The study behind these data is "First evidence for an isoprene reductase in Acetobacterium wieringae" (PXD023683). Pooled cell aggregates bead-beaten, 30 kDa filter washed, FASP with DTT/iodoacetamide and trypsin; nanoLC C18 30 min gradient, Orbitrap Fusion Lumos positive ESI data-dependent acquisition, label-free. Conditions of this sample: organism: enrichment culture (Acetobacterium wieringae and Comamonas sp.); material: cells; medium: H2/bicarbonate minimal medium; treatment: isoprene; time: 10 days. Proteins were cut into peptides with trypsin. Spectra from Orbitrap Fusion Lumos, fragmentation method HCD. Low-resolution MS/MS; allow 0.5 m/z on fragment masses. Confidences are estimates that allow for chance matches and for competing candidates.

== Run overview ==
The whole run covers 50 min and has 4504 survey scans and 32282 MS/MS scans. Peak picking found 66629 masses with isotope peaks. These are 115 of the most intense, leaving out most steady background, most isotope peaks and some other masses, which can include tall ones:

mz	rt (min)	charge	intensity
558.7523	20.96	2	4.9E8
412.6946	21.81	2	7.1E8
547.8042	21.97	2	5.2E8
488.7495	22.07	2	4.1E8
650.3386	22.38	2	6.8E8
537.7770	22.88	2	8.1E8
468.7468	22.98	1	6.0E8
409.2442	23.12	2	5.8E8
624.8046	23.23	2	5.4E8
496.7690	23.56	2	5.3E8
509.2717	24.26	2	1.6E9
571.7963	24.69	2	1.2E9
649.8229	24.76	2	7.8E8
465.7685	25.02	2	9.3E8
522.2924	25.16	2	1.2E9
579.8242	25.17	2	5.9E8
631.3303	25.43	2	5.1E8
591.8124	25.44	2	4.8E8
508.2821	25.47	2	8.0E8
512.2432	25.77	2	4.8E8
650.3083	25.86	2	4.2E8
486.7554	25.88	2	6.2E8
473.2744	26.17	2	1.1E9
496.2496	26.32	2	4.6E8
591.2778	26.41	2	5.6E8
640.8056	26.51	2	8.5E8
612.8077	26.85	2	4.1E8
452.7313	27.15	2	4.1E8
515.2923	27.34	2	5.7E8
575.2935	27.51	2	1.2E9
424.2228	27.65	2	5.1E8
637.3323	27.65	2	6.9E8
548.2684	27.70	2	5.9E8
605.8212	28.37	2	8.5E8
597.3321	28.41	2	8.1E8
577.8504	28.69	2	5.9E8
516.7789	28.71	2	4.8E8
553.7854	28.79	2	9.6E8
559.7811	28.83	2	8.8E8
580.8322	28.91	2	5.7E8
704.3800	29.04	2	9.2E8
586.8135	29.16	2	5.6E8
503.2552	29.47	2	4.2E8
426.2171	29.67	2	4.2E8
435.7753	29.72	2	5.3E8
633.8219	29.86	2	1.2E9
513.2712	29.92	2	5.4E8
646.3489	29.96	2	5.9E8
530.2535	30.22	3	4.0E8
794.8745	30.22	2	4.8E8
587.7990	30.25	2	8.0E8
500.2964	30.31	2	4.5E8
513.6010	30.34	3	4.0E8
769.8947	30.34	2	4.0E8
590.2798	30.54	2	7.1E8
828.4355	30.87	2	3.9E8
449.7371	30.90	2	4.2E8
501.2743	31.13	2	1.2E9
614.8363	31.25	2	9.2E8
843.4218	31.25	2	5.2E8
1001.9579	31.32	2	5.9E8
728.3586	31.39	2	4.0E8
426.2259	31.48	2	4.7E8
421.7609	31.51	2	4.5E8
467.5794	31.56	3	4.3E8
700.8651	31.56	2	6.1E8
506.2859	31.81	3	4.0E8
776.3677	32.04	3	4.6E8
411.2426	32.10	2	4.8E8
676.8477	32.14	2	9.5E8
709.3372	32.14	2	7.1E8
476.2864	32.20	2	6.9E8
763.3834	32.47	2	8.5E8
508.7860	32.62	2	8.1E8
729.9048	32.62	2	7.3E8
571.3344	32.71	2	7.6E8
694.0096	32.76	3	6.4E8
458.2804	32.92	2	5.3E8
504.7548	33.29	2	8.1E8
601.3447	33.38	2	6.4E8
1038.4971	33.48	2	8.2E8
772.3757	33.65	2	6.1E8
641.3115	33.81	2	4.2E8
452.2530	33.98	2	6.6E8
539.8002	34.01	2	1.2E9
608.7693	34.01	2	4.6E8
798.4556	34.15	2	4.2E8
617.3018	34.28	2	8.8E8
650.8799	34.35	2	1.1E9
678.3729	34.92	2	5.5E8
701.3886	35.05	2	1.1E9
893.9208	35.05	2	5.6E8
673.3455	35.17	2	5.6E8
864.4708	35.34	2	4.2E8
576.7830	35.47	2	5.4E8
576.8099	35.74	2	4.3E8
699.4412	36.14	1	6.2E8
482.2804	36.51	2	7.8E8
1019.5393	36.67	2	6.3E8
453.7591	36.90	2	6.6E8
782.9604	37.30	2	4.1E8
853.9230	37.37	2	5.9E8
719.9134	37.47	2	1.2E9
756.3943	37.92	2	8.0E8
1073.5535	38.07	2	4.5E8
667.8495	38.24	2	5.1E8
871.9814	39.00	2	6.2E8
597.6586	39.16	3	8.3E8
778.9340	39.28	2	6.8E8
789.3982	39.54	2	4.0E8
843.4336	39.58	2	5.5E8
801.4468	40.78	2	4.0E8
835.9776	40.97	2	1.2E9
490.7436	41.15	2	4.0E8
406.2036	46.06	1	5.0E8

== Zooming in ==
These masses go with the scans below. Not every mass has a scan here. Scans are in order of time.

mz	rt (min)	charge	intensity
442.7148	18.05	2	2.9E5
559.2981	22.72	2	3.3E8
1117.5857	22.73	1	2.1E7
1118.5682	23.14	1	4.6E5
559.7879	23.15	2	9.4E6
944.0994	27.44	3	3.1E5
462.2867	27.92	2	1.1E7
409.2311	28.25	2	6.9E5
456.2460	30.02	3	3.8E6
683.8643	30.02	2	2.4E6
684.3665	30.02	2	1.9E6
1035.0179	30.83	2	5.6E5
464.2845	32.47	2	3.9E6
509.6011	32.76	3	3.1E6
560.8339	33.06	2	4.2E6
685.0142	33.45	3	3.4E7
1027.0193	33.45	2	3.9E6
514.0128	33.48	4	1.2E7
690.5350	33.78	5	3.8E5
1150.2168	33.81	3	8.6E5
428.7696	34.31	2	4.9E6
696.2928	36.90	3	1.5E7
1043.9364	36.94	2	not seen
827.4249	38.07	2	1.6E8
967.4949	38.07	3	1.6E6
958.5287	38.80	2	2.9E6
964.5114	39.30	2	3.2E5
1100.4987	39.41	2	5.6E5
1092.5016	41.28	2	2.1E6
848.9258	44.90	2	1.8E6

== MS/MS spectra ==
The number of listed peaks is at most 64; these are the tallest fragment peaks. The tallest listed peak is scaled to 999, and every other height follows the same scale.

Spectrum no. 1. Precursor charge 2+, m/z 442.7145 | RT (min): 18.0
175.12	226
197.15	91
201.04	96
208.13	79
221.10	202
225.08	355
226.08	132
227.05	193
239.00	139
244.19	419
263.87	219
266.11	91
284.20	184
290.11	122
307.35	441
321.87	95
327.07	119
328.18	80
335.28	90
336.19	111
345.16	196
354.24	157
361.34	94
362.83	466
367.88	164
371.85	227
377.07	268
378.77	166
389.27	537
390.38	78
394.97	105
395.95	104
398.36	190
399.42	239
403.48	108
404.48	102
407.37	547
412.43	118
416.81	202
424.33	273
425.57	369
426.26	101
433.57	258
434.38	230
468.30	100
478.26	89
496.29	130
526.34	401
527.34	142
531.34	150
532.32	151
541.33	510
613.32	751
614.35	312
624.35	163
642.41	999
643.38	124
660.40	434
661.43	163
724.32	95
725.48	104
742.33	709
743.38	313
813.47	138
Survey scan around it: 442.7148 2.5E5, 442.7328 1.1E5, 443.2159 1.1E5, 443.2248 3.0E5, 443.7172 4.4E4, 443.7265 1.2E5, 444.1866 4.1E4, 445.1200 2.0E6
Candidate: AAESHVDR (prob. 99%)
Peak annotations: 175.12 = y(1), 244.19 = a(3), 263.87 = y(4)++, 290.11 = y(2), 307.35 = y(5)++, 371.85 = y(6)++, 389.27 = y(3), 390.38 = y(3) M+1, 407.37 = y(7)++, 478.26 = b(5)-H2O, 496.29 = b(5), 526.34 = y(4), 527.34 = y(4) M+1, 613.32 = y(5), 614.35 = y(5) M+1, 724.32 = y(6)-H2O, 742.33 = y(6), 743.38 = y(6) M+1, 813.47 = y(7)

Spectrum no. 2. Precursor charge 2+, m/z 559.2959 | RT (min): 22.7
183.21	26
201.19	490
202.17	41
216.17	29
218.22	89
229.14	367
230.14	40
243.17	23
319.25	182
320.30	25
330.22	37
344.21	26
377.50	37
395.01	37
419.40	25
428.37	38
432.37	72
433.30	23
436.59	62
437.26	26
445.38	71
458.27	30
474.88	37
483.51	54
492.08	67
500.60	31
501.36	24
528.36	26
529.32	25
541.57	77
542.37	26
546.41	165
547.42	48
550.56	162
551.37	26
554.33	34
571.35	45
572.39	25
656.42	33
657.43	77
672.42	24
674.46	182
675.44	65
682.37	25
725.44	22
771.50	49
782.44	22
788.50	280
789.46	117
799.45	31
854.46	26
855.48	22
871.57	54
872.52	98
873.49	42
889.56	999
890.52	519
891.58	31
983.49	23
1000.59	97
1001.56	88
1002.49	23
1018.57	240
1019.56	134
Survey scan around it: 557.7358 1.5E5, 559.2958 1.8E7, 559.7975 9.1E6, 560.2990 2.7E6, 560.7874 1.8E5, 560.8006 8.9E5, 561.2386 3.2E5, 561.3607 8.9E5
Candidate: VETNQNLTAK (prob. 99%)
Peak annotations: 201.19 = a(2), 218.22 = y(2), 229.14 = b(2), 319.25 = y(3), 330.22 = b(3), 432.37 = y(4), 433.30 = y(4) M+1, 528.36 = y(5)-H2O, 546.41 = y(5), 547.42 = y(5) M+1, 550.56 = precursor-H2O++, 554.33 = b(5)-H2O, 656.42 = y(6)-H2O, 657.43 = y(6)-NH3, 674.46 = y(6), 675.44 = y(6) M+1, 782.44 = b(7)-NH3, 788.50 = y(7), 789.46 = y(7) M+1, 799.45 = b(7), 871.57 = y(8)-H2O, 872.52 = y(8)-NH3 or a(8), 889.56 = y(8), 890.52 = y(8) M+1, 1000.59 = y(9)-H2O, 1018.57 = y(9), 1019.56 = y(9) M+1

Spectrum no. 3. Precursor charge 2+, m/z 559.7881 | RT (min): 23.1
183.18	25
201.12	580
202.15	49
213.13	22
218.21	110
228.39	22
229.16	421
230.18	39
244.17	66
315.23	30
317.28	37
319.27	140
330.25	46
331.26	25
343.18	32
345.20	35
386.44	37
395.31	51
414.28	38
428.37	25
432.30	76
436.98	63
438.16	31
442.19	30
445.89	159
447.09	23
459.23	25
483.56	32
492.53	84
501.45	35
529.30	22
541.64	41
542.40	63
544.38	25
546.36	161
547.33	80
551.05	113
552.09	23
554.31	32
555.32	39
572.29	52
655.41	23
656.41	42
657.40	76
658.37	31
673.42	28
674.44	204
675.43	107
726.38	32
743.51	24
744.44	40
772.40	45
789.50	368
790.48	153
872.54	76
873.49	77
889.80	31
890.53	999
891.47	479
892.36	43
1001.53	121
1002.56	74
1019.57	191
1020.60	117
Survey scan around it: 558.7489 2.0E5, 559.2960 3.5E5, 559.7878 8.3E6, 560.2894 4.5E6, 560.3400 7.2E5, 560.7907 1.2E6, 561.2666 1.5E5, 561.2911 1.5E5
Relative to scan 2, the neutral mass is about 0.98 Da heavier. Shared peaks include scan 2's b(2), b(3), y(2), y(3) and y(4).
Candidate: VETNQN(deam)LTAK (prob. 90%); alternatively VETN(deam)QNLTAK (prob. 5%)
These differ only in where the modification sits.
Peak annotations for the first candidate: 201.12 = a(2), 218.21 = y(2), 229.16 = b(2), 319.27 = y(3), 330.25 = b(3), 395.31 = y(7)++, 414.28 = y(4)-H2O, 432.30 = y(4), 445.89 = y(8)++, 529.30 = y(5)-H2O, 544.38 = a(5), 551.05 = precursor-H2O++, 554.31 = b(5)-H2O, 555.32 = b(5)-NH3, 572.29 = b(5), 657.40 = y(6)-H2O, 675.43 = y(6), 789.50 = y(7), 790.48 = y(7) M+1, 872.54 = y(8)-H2O, 890.53 = y(8), 891.47 = y(8) M+1, 1001.53 = y(9)-H2O, 1019.57 = y(9), 1020.60 = y(9) M+1

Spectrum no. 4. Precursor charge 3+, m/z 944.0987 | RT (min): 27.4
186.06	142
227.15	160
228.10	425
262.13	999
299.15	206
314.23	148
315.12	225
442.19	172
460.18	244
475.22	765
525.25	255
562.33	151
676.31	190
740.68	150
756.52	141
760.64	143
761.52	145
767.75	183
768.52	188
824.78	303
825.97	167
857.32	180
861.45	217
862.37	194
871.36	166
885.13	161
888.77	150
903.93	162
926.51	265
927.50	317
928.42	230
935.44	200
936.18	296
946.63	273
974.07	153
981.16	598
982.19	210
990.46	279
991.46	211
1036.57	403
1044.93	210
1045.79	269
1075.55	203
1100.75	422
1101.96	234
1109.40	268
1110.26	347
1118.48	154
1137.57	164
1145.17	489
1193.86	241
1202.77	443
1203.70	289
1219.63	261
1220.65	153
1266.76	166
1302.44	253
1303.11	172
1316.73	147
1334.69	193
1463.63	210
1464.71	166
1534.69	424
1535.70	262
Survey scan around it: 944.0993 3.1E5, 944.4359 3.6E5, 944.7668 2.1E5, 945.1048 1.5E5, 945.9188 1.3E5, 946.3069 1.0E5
Candidate: LNAENAEQANQLAEDTKENANQGN(deam)SR (prob. 95%)
Peak annotations: 228.10 = b(2), 262.13 = y(2), 299.15 = b(3), 525.25 = b(5)-NH3, 562.33 = y(5), 676.31 = y(6), 767.75 = y(14)++, 824.78 = y(15)++, 861.45 = y(8), 888.77 = y(16)++, 981.16 = y(18)++, 990.46 = y(9), 991.46 = y(9) M+1, 1044.93 = y(19)++, 1100.75 = y(20)-H2O++, 1109.40 = y(20)++, 1118.48 = y(10), 1145.17 = y(21)++, 1219.63 = y(11), 1220.65 = y(11) M+1, 1266.76 = y(23)++, 1302.44 = y(24)++, 1334.69 = y(12), 1463.63 = y(13), 1464.71 = y(13) M+1, 1534.69 = y(14), 1535.70 = y(14) M+1

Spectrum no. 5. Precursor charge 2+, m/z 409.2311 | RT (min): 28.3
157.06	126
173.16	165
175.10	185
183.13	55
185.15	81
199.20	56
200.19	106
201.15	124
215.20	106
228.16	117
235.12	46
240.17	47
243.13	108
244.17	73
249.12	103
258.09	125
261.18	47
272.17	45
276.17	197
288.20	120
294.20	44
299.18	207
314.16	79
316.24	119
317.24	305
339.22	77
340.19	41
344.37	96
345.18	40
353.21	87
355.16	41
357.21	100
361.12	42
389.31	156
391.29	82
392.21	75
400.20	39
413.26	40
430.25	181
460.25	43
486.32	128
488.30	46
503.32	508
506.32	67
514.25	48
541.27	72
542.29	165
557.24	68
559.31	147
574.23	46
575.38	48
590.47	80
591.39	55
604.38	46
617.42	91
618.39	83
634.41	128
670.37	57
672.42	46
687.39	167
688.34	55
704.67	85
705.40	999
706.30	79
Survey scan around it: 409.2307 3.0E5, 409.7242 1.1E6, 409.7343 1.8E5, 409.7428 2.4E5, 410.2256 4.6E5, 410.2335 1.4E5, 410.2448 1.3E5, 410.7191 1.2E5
Candidate: no reliable match

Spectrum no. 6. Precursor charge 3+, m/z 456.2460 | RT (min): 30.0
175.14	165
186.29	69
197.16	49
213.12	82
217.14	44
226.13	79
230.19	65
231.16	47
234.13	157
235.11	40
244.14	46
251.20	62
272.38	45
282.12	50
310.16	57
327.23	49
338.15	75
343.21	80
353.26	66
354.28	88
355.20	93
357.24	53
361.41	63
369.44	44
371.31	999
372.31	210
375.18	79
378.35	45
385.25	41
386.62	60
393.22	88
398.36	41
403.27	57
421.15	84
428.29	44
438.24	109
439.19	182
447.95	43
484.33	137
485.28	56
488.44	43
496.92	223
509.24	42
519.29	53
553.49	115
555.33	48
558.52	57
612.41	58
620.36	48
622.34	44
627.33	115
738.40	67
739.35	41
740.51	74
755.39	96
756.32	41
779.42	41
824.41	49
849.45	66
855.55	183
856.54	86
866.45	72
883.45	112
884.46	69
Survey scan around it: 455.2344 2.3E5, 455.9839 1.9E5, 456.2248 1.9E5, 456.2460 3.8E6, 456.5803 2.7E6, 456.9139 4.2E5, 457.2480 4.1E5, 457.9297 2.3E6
Candidate: NFLHDQQIPVR (prob. 99%)
Peak annotations: 175.14 = y(1), 234.13 = a(2), 244.14 = b(2)-H2O, 353.26 = y(3)-H2O, 354.28 = y(3)-NH3, 357.24 = b(3)-H2O, 371.31 = y(3), 372.31 = y(3) M+1, 375.18 = b(3), 378.35 = b(6)++, 428.29 = y(7)++, 484.33 = y(4), 485.28 = y(4) M+1, 496.92 = y(8)++, 553.49 = y(9)++, 612.41 = y(5), 627.33 = b(5), 740.51 = y(6), 755.39 = b(6), 756.32 = b(6) M+1, 855.55 = y(7), 856.54 = y(7) M+1, 883.45 = b(7), 884.46 = b(7) M+1

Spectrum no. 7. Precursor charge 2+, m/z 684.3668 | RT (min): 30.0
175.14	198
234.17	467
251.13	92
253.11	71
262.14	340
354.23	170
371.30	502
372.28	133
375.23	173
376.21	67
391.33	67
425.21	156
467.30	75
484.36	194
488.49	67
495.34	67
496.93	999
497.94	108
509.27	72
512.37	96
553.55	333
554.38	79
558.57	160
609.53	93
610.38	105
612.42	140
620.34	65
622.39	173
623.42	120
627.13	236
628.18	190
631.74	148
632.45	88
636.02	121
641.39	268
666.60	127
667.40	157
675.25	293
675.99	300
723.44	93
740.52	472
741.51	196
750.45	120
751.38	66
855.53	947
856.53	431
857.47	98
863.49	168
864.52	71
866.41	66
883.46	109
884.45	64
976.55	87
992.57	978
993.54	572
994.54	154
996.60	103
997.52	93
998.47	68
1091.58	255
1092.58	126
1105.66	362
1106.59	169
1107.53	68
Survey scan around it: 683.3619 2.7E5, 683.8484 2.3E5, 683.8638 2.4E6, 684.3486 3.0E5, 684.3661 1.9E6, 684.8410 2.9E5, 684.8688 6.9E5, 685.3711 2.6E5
Candidate: NFLHDQQIPVR with an M+1 precursor (prob. 99%)
Peak annotations: 175.14 = y(1), 234.17 = a(2), 262.14 = b(2), 354.23 = y(3)-NH3, 371.30 = y(3), 372.28 = y(3) M+1, 375.23 = b(3), 467.30 = y(4)-NH3, 484.36 = y(4), 495.34 = b(4)-NH3, 496.93 = y(8)++, 512.37 = b(4), 553.55 = y(9)++, 610.38 = b(5)-NH3, 612.42 = y(5), 627.13 = y(10)++ or b(5), 723.44 = y(6)-NH3, 740.52 = y(6), 741.51 = y(6) M+1, 855.53 = y(7), 856.53 = y(7) M+1, 866.41 = b(7)-NH3, 883.46 = b(7), 884.45 = b(7) M+1, 992.57 = y(8), 993.54 = y(8) M+1, 996.60 = b(8), 1105.66 = y(9), 1106.59 = y(9) M+1

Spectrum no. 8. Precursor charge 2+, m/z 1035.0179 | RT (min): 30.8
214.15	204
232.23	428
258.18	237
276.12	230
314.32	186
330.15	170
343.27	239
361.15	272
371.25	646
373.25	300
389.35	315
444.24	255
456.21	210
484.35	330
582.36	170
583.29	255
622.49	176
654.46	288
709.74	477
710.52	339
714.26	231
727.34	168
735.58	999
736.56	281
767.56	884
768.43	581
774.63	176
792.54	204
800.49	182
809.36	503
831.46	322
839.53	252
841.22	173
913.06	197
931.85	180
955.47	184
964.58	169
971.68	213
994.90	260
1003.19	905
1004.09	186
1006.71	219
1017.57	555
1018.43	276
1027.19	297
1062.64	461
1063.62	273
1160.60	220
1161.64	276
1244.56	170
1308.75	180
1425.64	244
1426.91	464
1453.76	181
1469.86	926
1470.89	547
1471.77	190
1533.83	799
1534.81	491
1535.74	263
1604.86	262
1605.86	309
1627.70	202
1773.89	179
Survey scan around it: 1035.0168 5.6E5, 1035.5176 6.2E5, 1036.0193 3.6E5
Candidate: SSTLFPQM(ox)VGHTIAVHDGR (prob. 99%)
Peak annotations: 214.15 = y(2)-H2O, 232.23 = y(2), 258.18 = b(3)-H2O, 276.12 = b(3), 330.15 = y(3)-NH3, 371.25 = b(4)-H2O, 389.35 = b(4), 484.35 = y(4), 583.29 = y(5), 654.46 = y(6), 767.56 = y(7), 841.22 = y(15)++, 1062.64 = y(10), 1063.62 = y(10) M+1, 1161.64 = y(11), 1308.75 = y(12), 1533.83 = y(14), 1534.81 = y(14) M+1

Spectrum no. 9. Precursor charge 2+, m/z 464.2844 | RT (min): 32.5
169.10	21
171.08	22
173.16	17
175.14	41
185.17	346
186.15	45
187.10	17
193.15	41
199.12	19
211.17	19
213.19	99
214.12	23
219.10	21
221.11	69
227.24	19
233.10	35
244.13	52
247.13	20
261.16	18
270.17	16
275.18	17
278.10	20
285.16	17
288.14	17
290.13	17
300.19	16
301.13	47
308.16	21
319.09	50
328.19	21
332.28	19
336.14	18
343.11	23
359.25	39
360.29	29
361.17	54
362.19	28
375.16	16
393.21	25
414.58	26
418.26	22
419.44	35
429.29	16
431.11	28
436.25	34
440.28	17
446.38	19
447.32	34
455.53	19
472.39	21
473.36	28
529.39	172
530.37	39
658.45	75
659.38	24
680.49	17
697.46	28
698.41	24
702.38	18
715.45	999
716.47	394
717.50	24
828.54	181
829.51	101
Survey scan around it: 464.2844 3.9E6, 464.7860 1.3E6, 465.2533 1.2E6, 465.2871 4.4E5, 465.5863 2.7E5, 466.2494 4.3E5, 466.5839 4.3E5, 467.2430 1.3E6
Candidate: VLGEGLALR (prob. 99%)
Peak annotations: 175.14 = y(1), 185.17 = a(2), 213.19 = b(2), 359.25 = y(3), 472.39 = y(4), 529.39 = y(5), 530.37 = y(5) M+1, 658.45 = y(6), 659.38 = y(6) M+1, 697.46 = y(7)-H2O, 715.45 = y(7), 716.47 = y(7) M+1, 828.54 = y(8), 829.51 = y(8) M+1

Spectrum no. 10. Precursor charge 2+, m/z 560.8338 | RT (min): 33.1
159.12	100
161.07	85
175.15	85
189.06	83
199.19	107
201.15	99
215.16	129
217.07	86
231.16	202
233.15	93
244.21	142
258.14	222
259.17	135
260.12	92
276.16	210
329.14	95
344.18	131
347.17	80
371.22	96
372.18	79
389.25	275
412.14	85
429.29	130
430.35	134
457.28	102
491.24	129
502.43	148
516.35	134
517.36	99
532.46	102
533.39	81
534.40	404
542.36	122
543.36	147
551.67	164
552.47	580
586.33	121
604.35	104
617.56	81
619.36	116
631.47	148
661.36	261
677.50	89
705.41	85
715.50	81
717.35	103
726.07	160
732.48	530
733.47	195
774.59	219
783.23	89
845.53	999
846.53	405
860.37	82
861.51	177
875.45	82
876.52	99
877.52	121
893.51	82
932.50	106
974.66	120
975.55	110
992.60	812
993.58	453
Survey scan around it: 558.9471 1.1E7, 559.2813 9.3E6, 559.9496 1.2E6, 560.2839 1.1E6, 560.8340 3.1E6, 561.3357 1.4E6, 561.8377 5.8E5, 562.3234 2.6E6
Candidate: KFLTEILEK (prob. 99%)
Peak annotations: 258.14 = b(2)-H2O or y(2)-H2O, 276.16 = y(2) or b(2), 371.22 = y(3)-H2O or b(3)-H2O, 389.25 = y(3) or b(3), 502.43 = y(4), 619.36 = b(5), 631.47 = y(5), 715.50 = b(6)-NH3 or y(6)-NH3, 732.48 = y(6), 733.47 = y(6) M+1, 845.53 = y(7), 846.53 = y(7) M+1, 974.66 = b(8), 992.60 = y(8), 993.58 = y(8) M+1

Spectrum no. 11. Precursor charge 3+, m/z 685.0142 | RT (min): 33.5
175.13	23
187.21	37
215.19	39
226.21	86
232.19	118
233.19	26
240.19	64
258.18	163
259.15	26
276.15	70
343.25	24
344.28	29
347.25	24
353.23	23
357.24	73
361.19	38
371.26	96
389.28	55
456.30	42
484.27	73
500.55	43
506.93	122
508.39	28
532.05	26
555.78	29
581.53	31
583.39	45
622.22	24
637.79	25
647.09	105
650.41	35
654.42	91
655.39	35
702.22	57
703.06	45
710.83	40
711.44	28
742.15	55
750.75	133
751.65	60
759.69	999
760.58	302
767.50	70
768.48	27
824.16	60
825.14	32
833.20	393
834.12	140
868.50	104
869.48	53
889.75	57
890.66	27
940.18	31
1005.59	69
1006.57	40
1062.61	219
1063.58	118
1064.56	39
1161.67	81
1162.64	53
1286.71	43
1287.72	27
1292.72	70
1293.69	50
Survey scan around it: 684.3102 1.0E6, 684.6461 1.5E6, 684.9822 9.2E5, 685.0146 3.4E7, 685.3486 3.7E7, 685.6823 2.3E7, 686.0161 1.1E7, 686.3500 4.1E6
Relative to scan 8, this peptide measures about 16.00 Da lighter. Recurring here: that scan's b(4), y(2), y(4), y(5), y(6), y(7), y(10) and y(11). Shifted by that mass, divided by the ion's charge: that scan's y(12) to 1292.72, y(15)++ to 833.20.
Candidate: SSTLFPQMVGHTIAVHDGR (prob. 99%)
Peak annotations: 215.19 = y(2)-NH3, 232.19 = y(2), 258.18 = b(3)-H2O, 276.15 = b(3), 347.25 = y(3), 371.26 = b(4)-H2O, 389.28 = b(4), 484.27 = y(4), 506.93 = y(14)+++, 532.05 = y(10)++, 581.53 = y(11)++, 583.39 = y(5), 647.09 = y(12)++, 654.42 = y(6), 655.39 = y(6) M+1, 710.83 = y(13)++, 750.75 = y(14)-H2O++ or y(14)-NH3++, 759.69 = y(14)++, 767.50 = y(7), 768.48 = y(7) M+1, 833.20 = y(15)++, 868.50 = y(8), 869.48 = y(8) M+1, 889.75 = y(16)++, 1005.59 = y(9), 1006.57 = y(9) M+1, 1062.61 = y(10), 1063.58 = y(10) M+1, 1161.67 = y(11), 1162.64 = y(11) M+1, 1286.71 = b(12), 1287.72 = b(12) M+1, 1292.72 = y(12), 1293.69 = y(12) M+1

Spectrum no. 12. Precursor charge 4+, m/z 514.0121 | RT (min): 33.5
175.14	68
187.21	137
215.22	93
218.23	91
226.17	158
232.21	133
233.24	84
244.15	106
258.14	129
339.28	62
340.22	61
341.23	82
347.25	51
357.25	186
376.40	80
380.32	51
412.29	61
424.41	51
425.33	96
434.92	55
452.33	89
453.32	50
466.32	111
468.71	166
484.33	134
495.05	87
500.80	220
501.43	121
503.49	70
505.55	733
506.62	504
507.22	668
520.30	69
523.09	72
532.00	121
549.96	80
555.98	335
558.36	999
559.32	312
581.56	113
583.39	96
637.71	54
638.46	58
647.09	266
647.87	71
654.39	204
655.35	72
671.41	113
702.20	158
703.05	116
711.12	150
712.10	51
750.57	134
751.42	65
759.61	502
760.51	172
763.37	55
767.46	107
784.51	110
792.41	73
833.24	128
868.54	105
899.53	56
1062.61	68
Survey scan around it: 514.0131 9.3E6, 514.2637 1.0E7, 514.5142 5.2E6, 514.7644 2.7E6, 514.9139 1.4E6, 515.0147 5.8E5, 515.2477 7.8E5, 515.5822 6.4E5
Same neutral mass as scan 11, in a different charge state and at about the same time. The peaks in common include scan 11's y(8), y(10), y(10)++, y(11)++, y(12)++, y(13)++, y(14)++ and y(15)++.
Candidate: SSTLFPQMVGHTIAVHDGR (prob. 99%)
Peak annotations: 215.22 = y(2)-NH3, 232.21 = y(2), 258.14 = b(3)-H2O, 347.25 = y(3), 434.92 = y(8)++, 466.32 = y(4)-H2O, 484.33 = y(4), 503.49 = y(9)++, 532.00 = y(10)++, 555.98 = y(15)+++, 581.56 = y(11)++, 583.39 = y(5), 647.09 = y(12)++, 654.39 = y(6), 655.35 = y(6) M+1, 711.12 = y(13)++, 750.57 = y(14)-H2O++ or y(7)-NH3, 759.61 = y(14)++, 767.46 = y(7), 833.24 = y(15)++, 868.54 = y(8), 1062.61 = y(10)

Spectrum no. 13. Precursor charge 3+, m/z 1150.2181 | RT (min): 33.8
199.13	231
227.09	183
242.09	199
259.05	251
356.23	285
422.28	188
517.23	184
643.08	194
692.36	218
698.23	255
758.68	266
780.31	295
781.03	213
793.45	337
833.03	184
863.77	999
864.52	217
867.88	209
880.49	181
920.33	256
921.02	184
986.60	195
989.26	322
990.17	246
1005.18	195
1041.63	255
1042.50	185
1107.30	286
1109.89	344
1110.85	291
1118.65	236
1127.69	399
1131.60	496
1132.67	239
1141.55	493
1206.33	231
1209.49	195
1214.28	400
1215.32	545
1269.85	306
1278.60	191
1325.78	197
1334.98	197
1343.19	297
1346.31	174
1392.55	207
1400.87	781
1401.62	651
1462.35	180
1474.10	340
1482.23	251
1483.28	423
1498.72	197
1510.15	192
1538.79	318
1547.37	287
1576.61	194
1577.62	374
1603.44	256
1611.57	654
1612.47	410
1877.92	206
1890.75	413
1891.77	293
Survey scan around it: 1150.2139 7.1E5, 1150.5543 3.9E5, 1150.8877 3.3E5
Candidate: ILEEYDEEESENEIPRPPVVTVMGHVDHGK with an M+1 precursor (prob. 90%)
Peak annotations: 199.13 = a(2), 227.09 = b(2), 356.23 = b(3), 692.36 = y(6), 863.77 = y(16)++, 880.49 = y(8), 920.33 = y(17)++, 1041.63 = y(19)++, 1209.49 = a(10), 1214.28 = y(22)++, 1269.85 = y(23)-H2O++, 1278.60 = y(12) or y(23)++, 1343.19 = y(24)++, 1400.87 = y(25)++, 1482.23 = y(26)++, 1611.57 = y(28)++

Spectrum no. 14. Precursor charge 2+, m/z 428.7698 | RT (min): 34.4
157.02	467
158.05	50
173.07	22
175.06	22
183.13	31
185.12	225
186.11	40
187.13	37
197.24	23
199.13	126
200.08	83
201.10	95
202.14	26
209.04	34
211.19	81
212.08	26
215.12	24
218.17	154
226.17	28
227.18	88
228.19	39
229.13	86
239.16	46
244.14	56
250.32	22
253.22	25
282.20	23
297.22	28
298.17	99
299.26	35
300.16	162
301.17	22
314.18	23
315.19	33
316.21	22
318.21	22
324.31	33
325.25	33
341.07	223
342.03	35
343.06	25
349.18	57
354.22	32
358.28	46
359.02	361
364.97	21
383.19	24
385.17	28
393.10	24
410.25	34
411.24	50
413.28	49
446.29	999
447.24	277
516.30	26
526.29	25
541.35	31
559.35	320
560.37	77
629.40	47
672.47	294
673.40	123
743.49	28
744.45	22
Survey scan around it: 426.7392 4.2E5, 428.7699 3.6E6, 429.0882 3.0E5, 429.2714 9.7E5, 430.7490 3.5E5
Candidate: ALIIPMAK (prob. 95%)
Peak annotations: 157.02 = a(2), 185.12 = b(2), 201.10 = y(2)-NH3, 218.17 = y(2), 298.17 = b(3), 349.18 = y(3), 411.24 = b(4), 446.29 = y(4), 447.24 = y(4) M+1, 559.35 = y(5), 560.37 = y(5) M+1, 672.47 = y(6), 673.40 = y(6) M+1

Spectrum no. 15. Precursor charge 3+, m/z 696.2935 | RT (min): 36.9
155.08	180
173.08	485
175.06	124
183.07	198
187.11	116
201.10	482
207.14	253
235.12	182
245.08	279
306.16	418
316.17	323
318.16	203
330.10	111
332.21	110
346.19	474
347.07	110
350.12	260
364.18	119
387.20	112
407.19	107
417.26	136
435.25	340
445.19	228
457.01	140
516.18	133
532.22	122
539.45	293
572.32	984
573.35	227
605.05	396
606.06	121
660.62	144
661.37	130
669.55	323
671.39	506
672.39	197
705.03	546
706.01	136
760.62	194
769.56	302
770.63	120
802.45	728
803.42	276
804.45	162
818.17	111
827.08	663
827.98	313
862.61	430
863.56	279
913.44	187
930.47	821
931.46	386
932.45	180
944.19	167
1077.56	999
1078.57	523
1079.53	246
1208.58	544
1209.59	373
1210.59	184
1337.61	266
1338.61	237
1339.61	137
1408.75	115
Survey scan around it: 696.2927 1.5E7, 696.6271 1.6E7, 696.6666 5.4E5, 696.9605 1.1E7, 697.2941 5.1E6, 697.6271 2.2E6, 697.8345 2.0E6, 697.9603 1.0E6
Candidate: EAYADEAEMFQMVHEMR (prob. 99%)
Peak annotations: 173.08 = a(2), 175.06 = y(1), 201.10 = b(2), 306.16 = y(2), 346.19 = b(3)-H2O, 364.18 = b(3), 417.26 = b(4)-H2O or y(3)-H2O, 435.25 = y(3) or b(4), 532.22 = b(5)-H2O, 539.45 = y(8)++, 572.32 = y(4), 573.35 = y(4) M+1, 605.05 = y(9)++, 669.55 = y(10)++, 671.39 = y(5), 672.39 = y(5) M+1, 705.03 = y(11)++, 760.62 = y(12)-H2O++, 769.56 = y(12)++, 802.45 = y(6), 803.42 = y(6) M+1, 827.08 = y(13)++ or b(14)++, 862.61 = y(14)++, 913.44 = y(7)-NH3, 930.47 = y(7), 931.46 = y(7) M+1, 944.19 = y(15)++, 1077.56 = y(8), 1078.57 = y(8) M+1, 1208.58 = y(9), 1209.59 = y(9) M+1, 1337.61 = y(10), 1338.61 = y(10) M+1, 1408.75 = y(11)

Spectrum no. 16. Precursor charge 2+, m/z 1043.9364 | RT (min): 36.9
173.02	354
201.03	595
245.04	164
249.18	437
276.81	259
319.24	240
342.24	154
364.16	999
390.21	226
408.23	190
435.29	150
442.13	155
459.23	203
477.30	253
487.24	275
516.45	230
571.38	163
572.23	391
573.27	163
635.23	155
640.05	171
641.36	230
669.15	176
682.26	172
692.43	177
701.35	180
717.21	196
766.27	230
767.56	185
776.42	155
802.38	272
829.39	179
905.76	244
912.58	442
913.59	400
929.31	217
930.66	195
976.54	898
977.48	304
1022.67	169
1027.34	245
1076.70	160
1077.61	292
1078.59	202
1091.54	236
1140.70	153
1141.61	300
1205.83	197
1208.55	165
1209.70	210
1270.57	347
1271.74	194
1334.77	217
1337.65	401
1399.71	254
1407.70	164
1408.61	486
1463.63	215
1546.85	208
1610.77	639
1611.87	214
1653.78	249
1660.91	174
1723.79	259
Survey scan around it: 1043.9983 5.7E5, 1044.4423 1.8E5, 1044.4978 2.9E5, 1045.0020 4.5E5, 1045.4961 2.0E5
Same neutral mass as scan 15, in a different charge state and at about the same time. The peaks in common include that scan's b(2), b(3), y(4), y(6), y(8), y(9), y(10) and y(11).
Candidate: EAYADEAEMFQMVHEMR (prob. 99%)
Peak annotations: 173.02 = a(2), 201.03 = b(2), 364.16 = b(3), 435.29 = y(3) or b(4), 572.23 = y(4), 573.27 = y(4) M+1, 802.38 = y(6), 1077.61 = y(8), 1078.59 = y(8) M+1, 1208.55 = y(9), 1337.65 = y(10), 1408.61 = y(11), 1723.79 = y(14)

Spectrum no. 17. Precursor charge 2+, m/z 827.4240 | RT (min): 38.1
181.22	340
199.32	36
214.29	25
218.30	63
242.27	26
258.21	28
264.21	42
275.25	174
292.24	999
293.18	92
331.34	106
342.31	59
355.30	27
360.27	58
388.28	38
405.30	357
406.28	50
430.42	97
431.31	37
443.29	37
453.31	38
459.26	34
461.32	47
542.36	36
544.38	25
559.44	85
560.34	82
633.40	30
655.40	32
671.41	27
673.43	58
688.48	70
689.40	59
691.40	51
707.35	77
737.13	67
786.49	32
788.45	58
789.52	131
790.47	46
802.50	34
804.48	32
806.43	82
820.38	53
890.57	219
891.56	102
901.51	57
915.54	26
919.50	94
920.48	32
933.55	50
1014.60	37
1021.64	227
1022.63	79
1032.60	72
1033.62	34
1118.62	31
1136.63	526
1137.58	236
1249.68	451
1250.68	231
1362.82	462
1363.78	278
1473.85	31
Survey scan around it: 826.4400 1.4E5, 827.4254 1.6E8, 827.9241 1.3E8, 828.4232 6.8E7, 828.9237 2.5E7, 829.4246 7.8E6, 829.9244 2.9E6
Candidate: YQLLDMTTEEVLAK (prob. 99%)
Peak annotations: 218.30 = y(2), 264.21 = a(2), 275.25 = b(2)-NH3, 292.24 = b(2), 331.34 = y(3), 388.28 = b(3)-NH3, 405.30 = b(3), 406.28 = b(3) M+1, 430.42 = y(4), 431.31 = y(4) M+1, 542.36 = y(5)-NH3, 559.44 = y(5), 633.40 = b(5), 671.41 = y(6)-NH3, 688.48 = y(6), 789.52 = y(7), 790.47 = y(7) M+1, 890.57 = y(8), 891.56 = y(8) M+1, 1021.64 = y(9), 1022.63 = y(9) M+1, 1118.62 = y(10)-H2O, 1136.63 = y(10), 1137.58 = y(10) M+1, 1249.68 = y(11), 1250.68 = y(11) M+1, 1362.82 = y(12), 1363.78 = y(12) M+1, 1473.85 = y(13)-NH3

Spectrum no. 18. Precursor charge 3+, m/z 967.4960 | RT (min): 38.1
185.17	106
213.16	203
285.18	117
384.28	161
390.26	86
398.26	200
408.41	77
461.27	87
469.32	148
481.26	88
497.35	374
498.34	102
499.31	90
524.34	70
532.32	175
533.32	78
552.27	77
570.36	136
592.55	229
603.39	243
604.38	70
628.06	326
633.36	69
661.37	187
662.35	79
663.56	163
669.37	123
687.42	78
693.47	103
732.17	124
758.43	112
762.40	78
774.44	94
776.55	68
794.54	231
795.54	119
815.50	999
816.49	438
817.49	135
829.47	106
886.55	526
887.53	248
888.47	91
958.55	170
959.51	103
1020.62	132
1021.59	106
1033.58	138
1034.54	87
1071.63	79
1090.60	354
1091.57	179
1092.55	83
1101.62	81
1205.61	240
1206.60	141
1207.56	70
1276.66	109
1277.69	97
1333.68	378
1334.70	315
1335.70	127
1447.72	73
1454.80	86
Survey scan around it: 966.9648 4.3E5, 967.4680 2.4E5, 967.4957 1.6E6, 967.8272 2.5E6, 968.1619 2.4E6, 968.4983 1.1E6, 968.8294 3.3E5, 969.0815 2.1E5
Candidate: VIVGGAPVTPEYAAEIGADGFAPDAGSAAVK (prob. 99%)
Peak annotations: 185.17 = a(2), 213.16 = b(2), 469.32 = a(6), 497.35 = b(6), 498.34 = b(6) M+1, 532.32 = y(6), 533.32 = y(6) M+1, 592.55 = b(12)++, 603.39 = y(7), 604.38 = y(7) M+1, 628.06 = b(13)++, 663.56 = b(14)++, 693.47 = b(8), 776.55 = b(9)-H2O, 794.54 = b(9), 795.54 = b(9) M+1, 815.50 = y(9), 816.49 = y(9) M+1, 886.55 = y(10), 887.53 = y(10) M+1, 1020.62 = b(11), 1021.59 = b(11) M+1, 1033.58 = y(11), 1034.54 = y(11) M+1, 1090.60 = y(12), 1091.57 = y(12) M+1, 1205.61 = y(13), 1206.60 = y(13) M+1, 1276.66 = y(14), 1277.69 = y(14) M+1, 1333.68 = y(15), 1334.70 = y(15) M+1, 1454.80 = b(15)

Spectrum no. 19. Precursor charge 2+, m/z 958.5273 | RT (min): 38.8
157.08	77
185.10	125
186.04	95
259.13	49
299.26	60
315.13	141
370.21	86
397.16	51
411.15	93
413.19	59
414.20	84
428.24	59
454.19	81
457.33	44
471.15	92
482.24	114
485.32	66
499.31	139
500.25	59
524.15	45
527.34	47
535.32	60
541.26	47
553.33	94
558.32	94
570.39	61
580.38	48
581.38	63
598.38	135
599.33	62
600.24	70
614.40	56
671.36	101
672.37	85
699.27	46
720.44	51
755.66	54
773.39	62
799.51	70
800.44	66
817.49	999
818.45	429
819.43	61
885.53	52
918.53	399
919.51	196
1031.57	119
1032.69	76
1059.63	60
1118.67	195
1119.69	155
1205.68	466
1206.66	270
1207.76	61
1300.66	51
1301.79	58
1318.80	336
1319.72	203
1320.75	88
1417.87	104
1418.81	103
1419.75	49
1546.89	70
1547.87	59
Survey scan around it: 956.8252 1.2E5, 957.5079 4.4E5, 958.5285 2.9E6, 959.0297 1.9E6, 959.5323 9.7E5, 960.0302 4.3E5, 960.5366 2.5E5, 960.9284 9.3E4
Candidate: AIGQEVLSSLTPGQQFIK (prob. 99%)
Peak annotations: 157.08 = a(2), 185.10 = b(2), 370.21 = b(4), 471.15 = a(5), 482.24 = b(5)-NH3, 499.31 = b(5), 500.25 = b(5) M+1, 535.32 = y(4), 570.39 = a(6), 580.38 = b(6)-H2O, 581.38 = b(6)-NH3, 598.38 = b(6), 599.33 = b(6) M+1, 720.44 = y(6), 799.51 = y(7)-H2O, 817.49 = y(7), 818.45 = y(7) M+1, 885.53 = b(9), 918.53 = y(8), 919.51 = y(8) M+1, 1031.57 = y(9), 1032.69 = y(9) M+1, 1118.67 = y(10), 1119.69 = y(10) M+1, 1205.68 = y(11), 1206.66 = y(11) M+1, 1301.79 = y(12)-NH3, 1318.80 = y(12), 1319.72 = y(12) M+1, 1417.87 = y(13), 1418.81 = y(13) M+1, 1546.89 = y(14), 1547.87 = y(14) M+1

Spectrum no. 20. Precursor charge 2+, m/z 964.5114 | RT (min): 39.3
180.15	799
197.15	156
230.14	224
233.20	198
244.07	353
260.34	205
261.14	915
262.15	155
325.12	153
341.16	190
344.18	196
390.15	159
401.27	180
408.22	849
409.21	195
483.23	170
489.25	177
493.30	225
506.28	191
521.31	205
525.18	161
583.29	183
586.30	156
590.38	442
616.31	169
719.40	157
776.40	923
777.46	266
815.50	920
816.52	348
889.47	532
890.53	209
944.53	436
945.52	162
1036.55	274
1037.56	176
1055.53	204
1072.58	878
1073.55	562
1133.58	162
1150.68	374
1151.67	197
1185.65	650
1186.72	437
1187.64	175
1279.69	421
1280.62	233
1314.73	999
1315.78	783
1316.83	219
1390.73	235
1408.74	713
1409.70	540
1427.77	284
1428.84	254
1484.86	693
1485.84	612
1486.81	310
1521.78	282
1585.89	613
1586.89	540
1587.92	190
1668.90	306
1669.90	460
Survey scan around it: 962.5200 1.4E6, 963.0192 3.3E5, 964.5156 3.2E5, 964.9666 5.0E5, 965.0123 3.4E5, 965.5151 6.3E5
Candidate: AASITGLEIQEPLVEMAR (prob. 99%)
Peak annotations: 230.14 = b(3), 325.12 = b(4)-H2O, 483.23 = b(6)-H2O, 489.25 = y(4)-NH3, 506.28 = y(4), 586.30 = a(7), 815.50 = y(7), 816.52 = y(7) M+1, 944.53 = y(8), 945.52 = y(8) M+1, 1055.53 = y(9)-NH3, 1072.58 = y(9), 1073.55 = y(9) M+1, 1185.65 = y(10), 1186.72 = y(10) M+1, 1314.73 = y(11), 1315.78 = y(11) M+1, 1427.77 = y(12), 1428.84 = y(12) M+1, 1484.86 = y(13), 1485.84 = y(13) M+1, 1585.89 = y(14), 1586.89 = y(14) M+1

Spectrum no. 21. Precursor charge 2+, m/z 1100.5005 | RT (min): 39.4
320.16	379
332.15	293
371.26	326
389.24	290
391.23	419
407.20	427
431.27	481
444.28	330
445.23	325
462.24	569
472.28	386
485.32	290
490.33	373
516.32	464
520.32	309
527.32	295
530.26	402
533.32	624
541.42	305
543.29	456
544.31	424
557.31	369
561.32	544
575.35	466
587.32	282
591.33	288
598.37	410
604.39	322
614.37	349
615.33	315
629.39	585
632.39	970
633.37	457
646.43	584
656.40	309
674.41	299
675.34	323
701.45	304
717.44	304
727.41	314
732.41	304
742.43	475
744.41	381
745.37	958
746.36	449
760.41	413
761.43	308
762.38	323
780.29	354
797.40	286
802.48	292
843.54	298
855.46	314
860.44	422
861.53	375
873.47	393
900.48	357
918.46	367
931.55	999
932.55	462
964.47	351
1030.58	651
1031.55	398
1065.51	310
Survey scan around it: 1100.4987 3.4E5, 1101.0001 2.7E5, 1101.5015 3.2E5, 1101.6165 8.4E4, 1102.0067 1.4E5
Candidate: AVGFDAALGEVSTGQSDGM(ox)IAGM (prob. 45%)
Peak annotations: 391.23 = y(4), 472.28 = b(5)-H2O, 490.33 = b(5), 520.32 = y(5)-H2O, 543.29 = b(6)-H2O, 561.32 = b(6), 614.37 = b(7)-H2O, 632.39 = b(7), 633.37 = b(7) M+1, 727.41 = b(8)-H2O, 745.37 = b(8), 746.36 = b(8) M+1, 797.40 = y(8), 802.48 = b(9), 931.55 = b(10), 932.55 = b(10) M+1, 1030.58 = b(11), 1031.55 = b(11) M+1

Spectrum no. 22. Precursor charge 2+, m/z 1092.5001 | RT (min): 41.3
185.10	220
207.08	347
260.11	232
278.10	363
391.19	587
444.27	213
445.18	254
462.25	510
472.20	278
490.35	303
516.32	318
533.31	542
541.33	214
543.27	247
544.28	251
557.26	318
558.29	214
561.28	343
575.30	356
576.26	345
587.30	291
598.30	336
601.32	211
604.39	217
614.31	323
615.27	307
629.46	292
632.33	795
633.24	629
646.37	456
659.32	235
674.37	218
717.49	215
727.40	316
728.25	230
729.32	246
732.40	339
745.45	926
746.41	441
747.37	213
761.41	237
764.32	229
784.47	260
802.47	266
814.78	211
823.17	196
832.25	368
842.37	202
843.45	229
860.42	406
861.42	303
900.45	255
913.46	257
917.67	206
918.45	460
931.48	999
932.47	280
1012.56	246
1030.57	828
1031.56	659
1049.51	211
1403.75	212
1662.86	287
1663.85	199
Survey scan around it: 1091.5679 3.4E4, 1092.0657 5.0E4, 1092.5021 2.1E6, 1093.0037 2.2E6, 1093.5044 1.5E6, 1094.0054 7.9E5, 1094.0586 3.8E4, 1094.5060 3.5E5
Candidate: AVGFDAALGEVSTGQSDGMIAGM (prob. 99%)
Peak annotations: 207.08 = y(2), 260.11 = y(3)-H2O, 278.10 = y(3), 391.19 = y(4), 462.25 = a(5), 472.20 = b(5)-H2O, 490.35 = b(5), 533.31 = a(6), 543.27 = b(6)-H2O, 544.28 = b(6)-NH3, 561.28 = b(6), 604.39 = a(7), 614.31 = b(7)-H2O, 632.33 = b(7), 717.49 = a(8), 727.40 = b(8)-H2O, 745.45 = b(8), 746.41 = b(8) M+1, 764.32 = y(8)-NH3, 784.47 = b(9)-H2O, 802.47 = b(9), 913.46 = b(10)-H2O, 931.48 = b(10), 932.47 = b(10) M+1, 1012.56 = b(11)-H2O, 1030.57 = b(11), 1031.56 = b(11) M+1, 1049.51 = y(11)-H2O, 1403.75 = b(15), 1662.86 = b(18), 1663.85 = b(18) M+1

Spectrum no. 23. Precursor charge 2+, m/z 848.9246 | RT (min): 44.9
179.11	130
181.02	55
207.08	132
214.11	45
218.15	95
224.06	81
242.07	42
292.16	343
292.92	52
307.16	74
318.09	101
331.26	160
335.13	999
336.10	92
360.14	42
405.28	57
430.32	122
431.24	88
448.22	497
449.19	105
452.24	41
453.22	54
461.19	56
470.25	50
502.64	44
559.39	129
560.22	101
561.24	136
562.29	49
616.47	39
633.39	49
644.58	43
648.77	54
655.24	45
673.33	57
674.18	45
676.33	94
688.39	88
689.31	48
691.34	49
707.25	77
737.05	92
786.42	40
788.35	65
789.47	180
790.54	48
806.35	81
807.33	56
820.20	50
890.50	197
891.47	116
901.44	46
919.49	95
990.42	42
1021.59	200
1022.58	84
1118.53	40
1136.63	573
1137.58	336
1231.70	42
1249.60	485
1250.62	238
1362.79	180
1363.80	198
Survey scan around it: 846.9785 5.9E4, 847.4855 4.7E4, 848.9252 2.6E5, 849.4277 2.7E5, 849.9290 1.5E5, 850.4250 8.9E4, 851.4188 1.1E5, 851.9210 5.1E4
Against scan 17, the neutral mass is about 43.00 Da heavier. Recurring here: that scan's y(5), y(6), y(7), y(8), y(9), y(10), y(11) and y(12). Moved by the same mass: that scan's b(2) to 335.13, b(3) to 448.22, b(5) to 676.33.
Candidate: (carb)-YQLLDMTTEEVLAK (prob. 85%)
Peak annotations: 179.11 = a(1), 207.08 = b(1), 218.15 = y(2), 307.16 = a(2), 318.09 = b(2)-NH3, 331.26 = y(3), 335.13 = b(2), 430.32 = y(4), 448.22 = b(3), 449.19 = b(3) M+1, 559.39 = y(5), 561.24 = b(4), 562.29 = b(4) M+1, 616.47 = y(11)-H2O++, 676.33 = b(5), 688.39 = y(6), 689.31 = y(6) M+1, 737.05 = y(13)-H2O++, 789.47 = y(7), 790.54 = y(7) M+1, 890.50 = y(8), 891.47 = y(8) M+1, 1021.59 = y(9), 1022.58 = y(9) M+1, 1118.53 = y(10)-H2O, 1136.63 = y(10), 1137.58 = y(10) M+1, 1231.70 = y(11)-H2O, 1249.60 = y(11), 1250.62 = y(11) M+1, 1362.79 = y(12)

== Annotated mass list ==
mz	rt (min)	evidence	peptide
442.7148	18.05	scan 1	AAESHVDR
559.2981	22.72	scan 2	VETNQNLTAK
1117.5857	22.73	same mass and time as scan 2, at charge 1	VETNQNLTAK
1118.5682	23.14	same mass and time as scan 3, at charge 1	VETNQN(deam)LTAK (site uncertain)
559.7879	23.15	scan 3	VETNQN(deam)LTAK (site uncertain)
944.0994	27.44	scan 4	LNAENAEQANQLAEDTKENANQGN(deam)SR
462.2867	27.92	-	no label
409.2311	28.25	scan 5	no label
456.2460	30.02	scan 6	NFLHDQQIPVR
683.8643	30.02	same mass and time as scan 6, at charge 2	NFLHDQQIPVR
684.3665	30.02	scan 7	NFLHDQQIPVR with an M+1 precursor
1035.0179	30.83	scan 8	SSTLFPQM(ox)VGHTIAVHDGR
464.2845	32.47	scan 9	VLGEGLALR
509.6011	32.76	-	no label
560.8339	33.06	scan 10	KFLTEILEK
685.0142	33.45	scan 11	SSTLFPQMVGHTIAVHDGR
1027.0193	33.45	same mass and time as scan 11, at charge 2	SSTLFPQMVGHTIAVHDGR
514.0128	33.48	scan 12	SSTLFPQMVGHTIAVHDGR
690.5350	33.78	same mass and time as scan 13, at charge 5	ILEEYDEEESENEIPRPPVVTVMGHVDHGK with an M+1 precursor
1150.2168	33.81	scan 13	ILEEYDEEESENEIPRPPVVTVMGHVDHGK with an M+1 precursor
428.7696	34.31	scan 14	ALIIPMAK
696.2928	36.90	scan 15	EAYADEAEMFQMVHEMR
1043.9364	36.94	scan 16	EAYADEAEMFQMVHEMR
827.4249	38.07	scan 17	YQLLDMTTEEVLAK
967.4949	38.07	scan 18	VIVGGAPVTPEYAAEIGADGFAPDAGSAAVK
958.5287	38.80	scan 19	AIGQEVLSSLTPGQQFIK
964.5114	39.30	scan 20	AASITGLEIQEPLVEMAR
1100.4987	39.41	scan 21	AVGFDAALGEVSTGQSDGM(ox)IAGM (only a guess)
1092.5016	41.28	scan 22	AVGFDAALGEVSTGQSDGMIAGM
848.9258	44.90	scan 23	(carb)-YQLLDMTTEEVLAK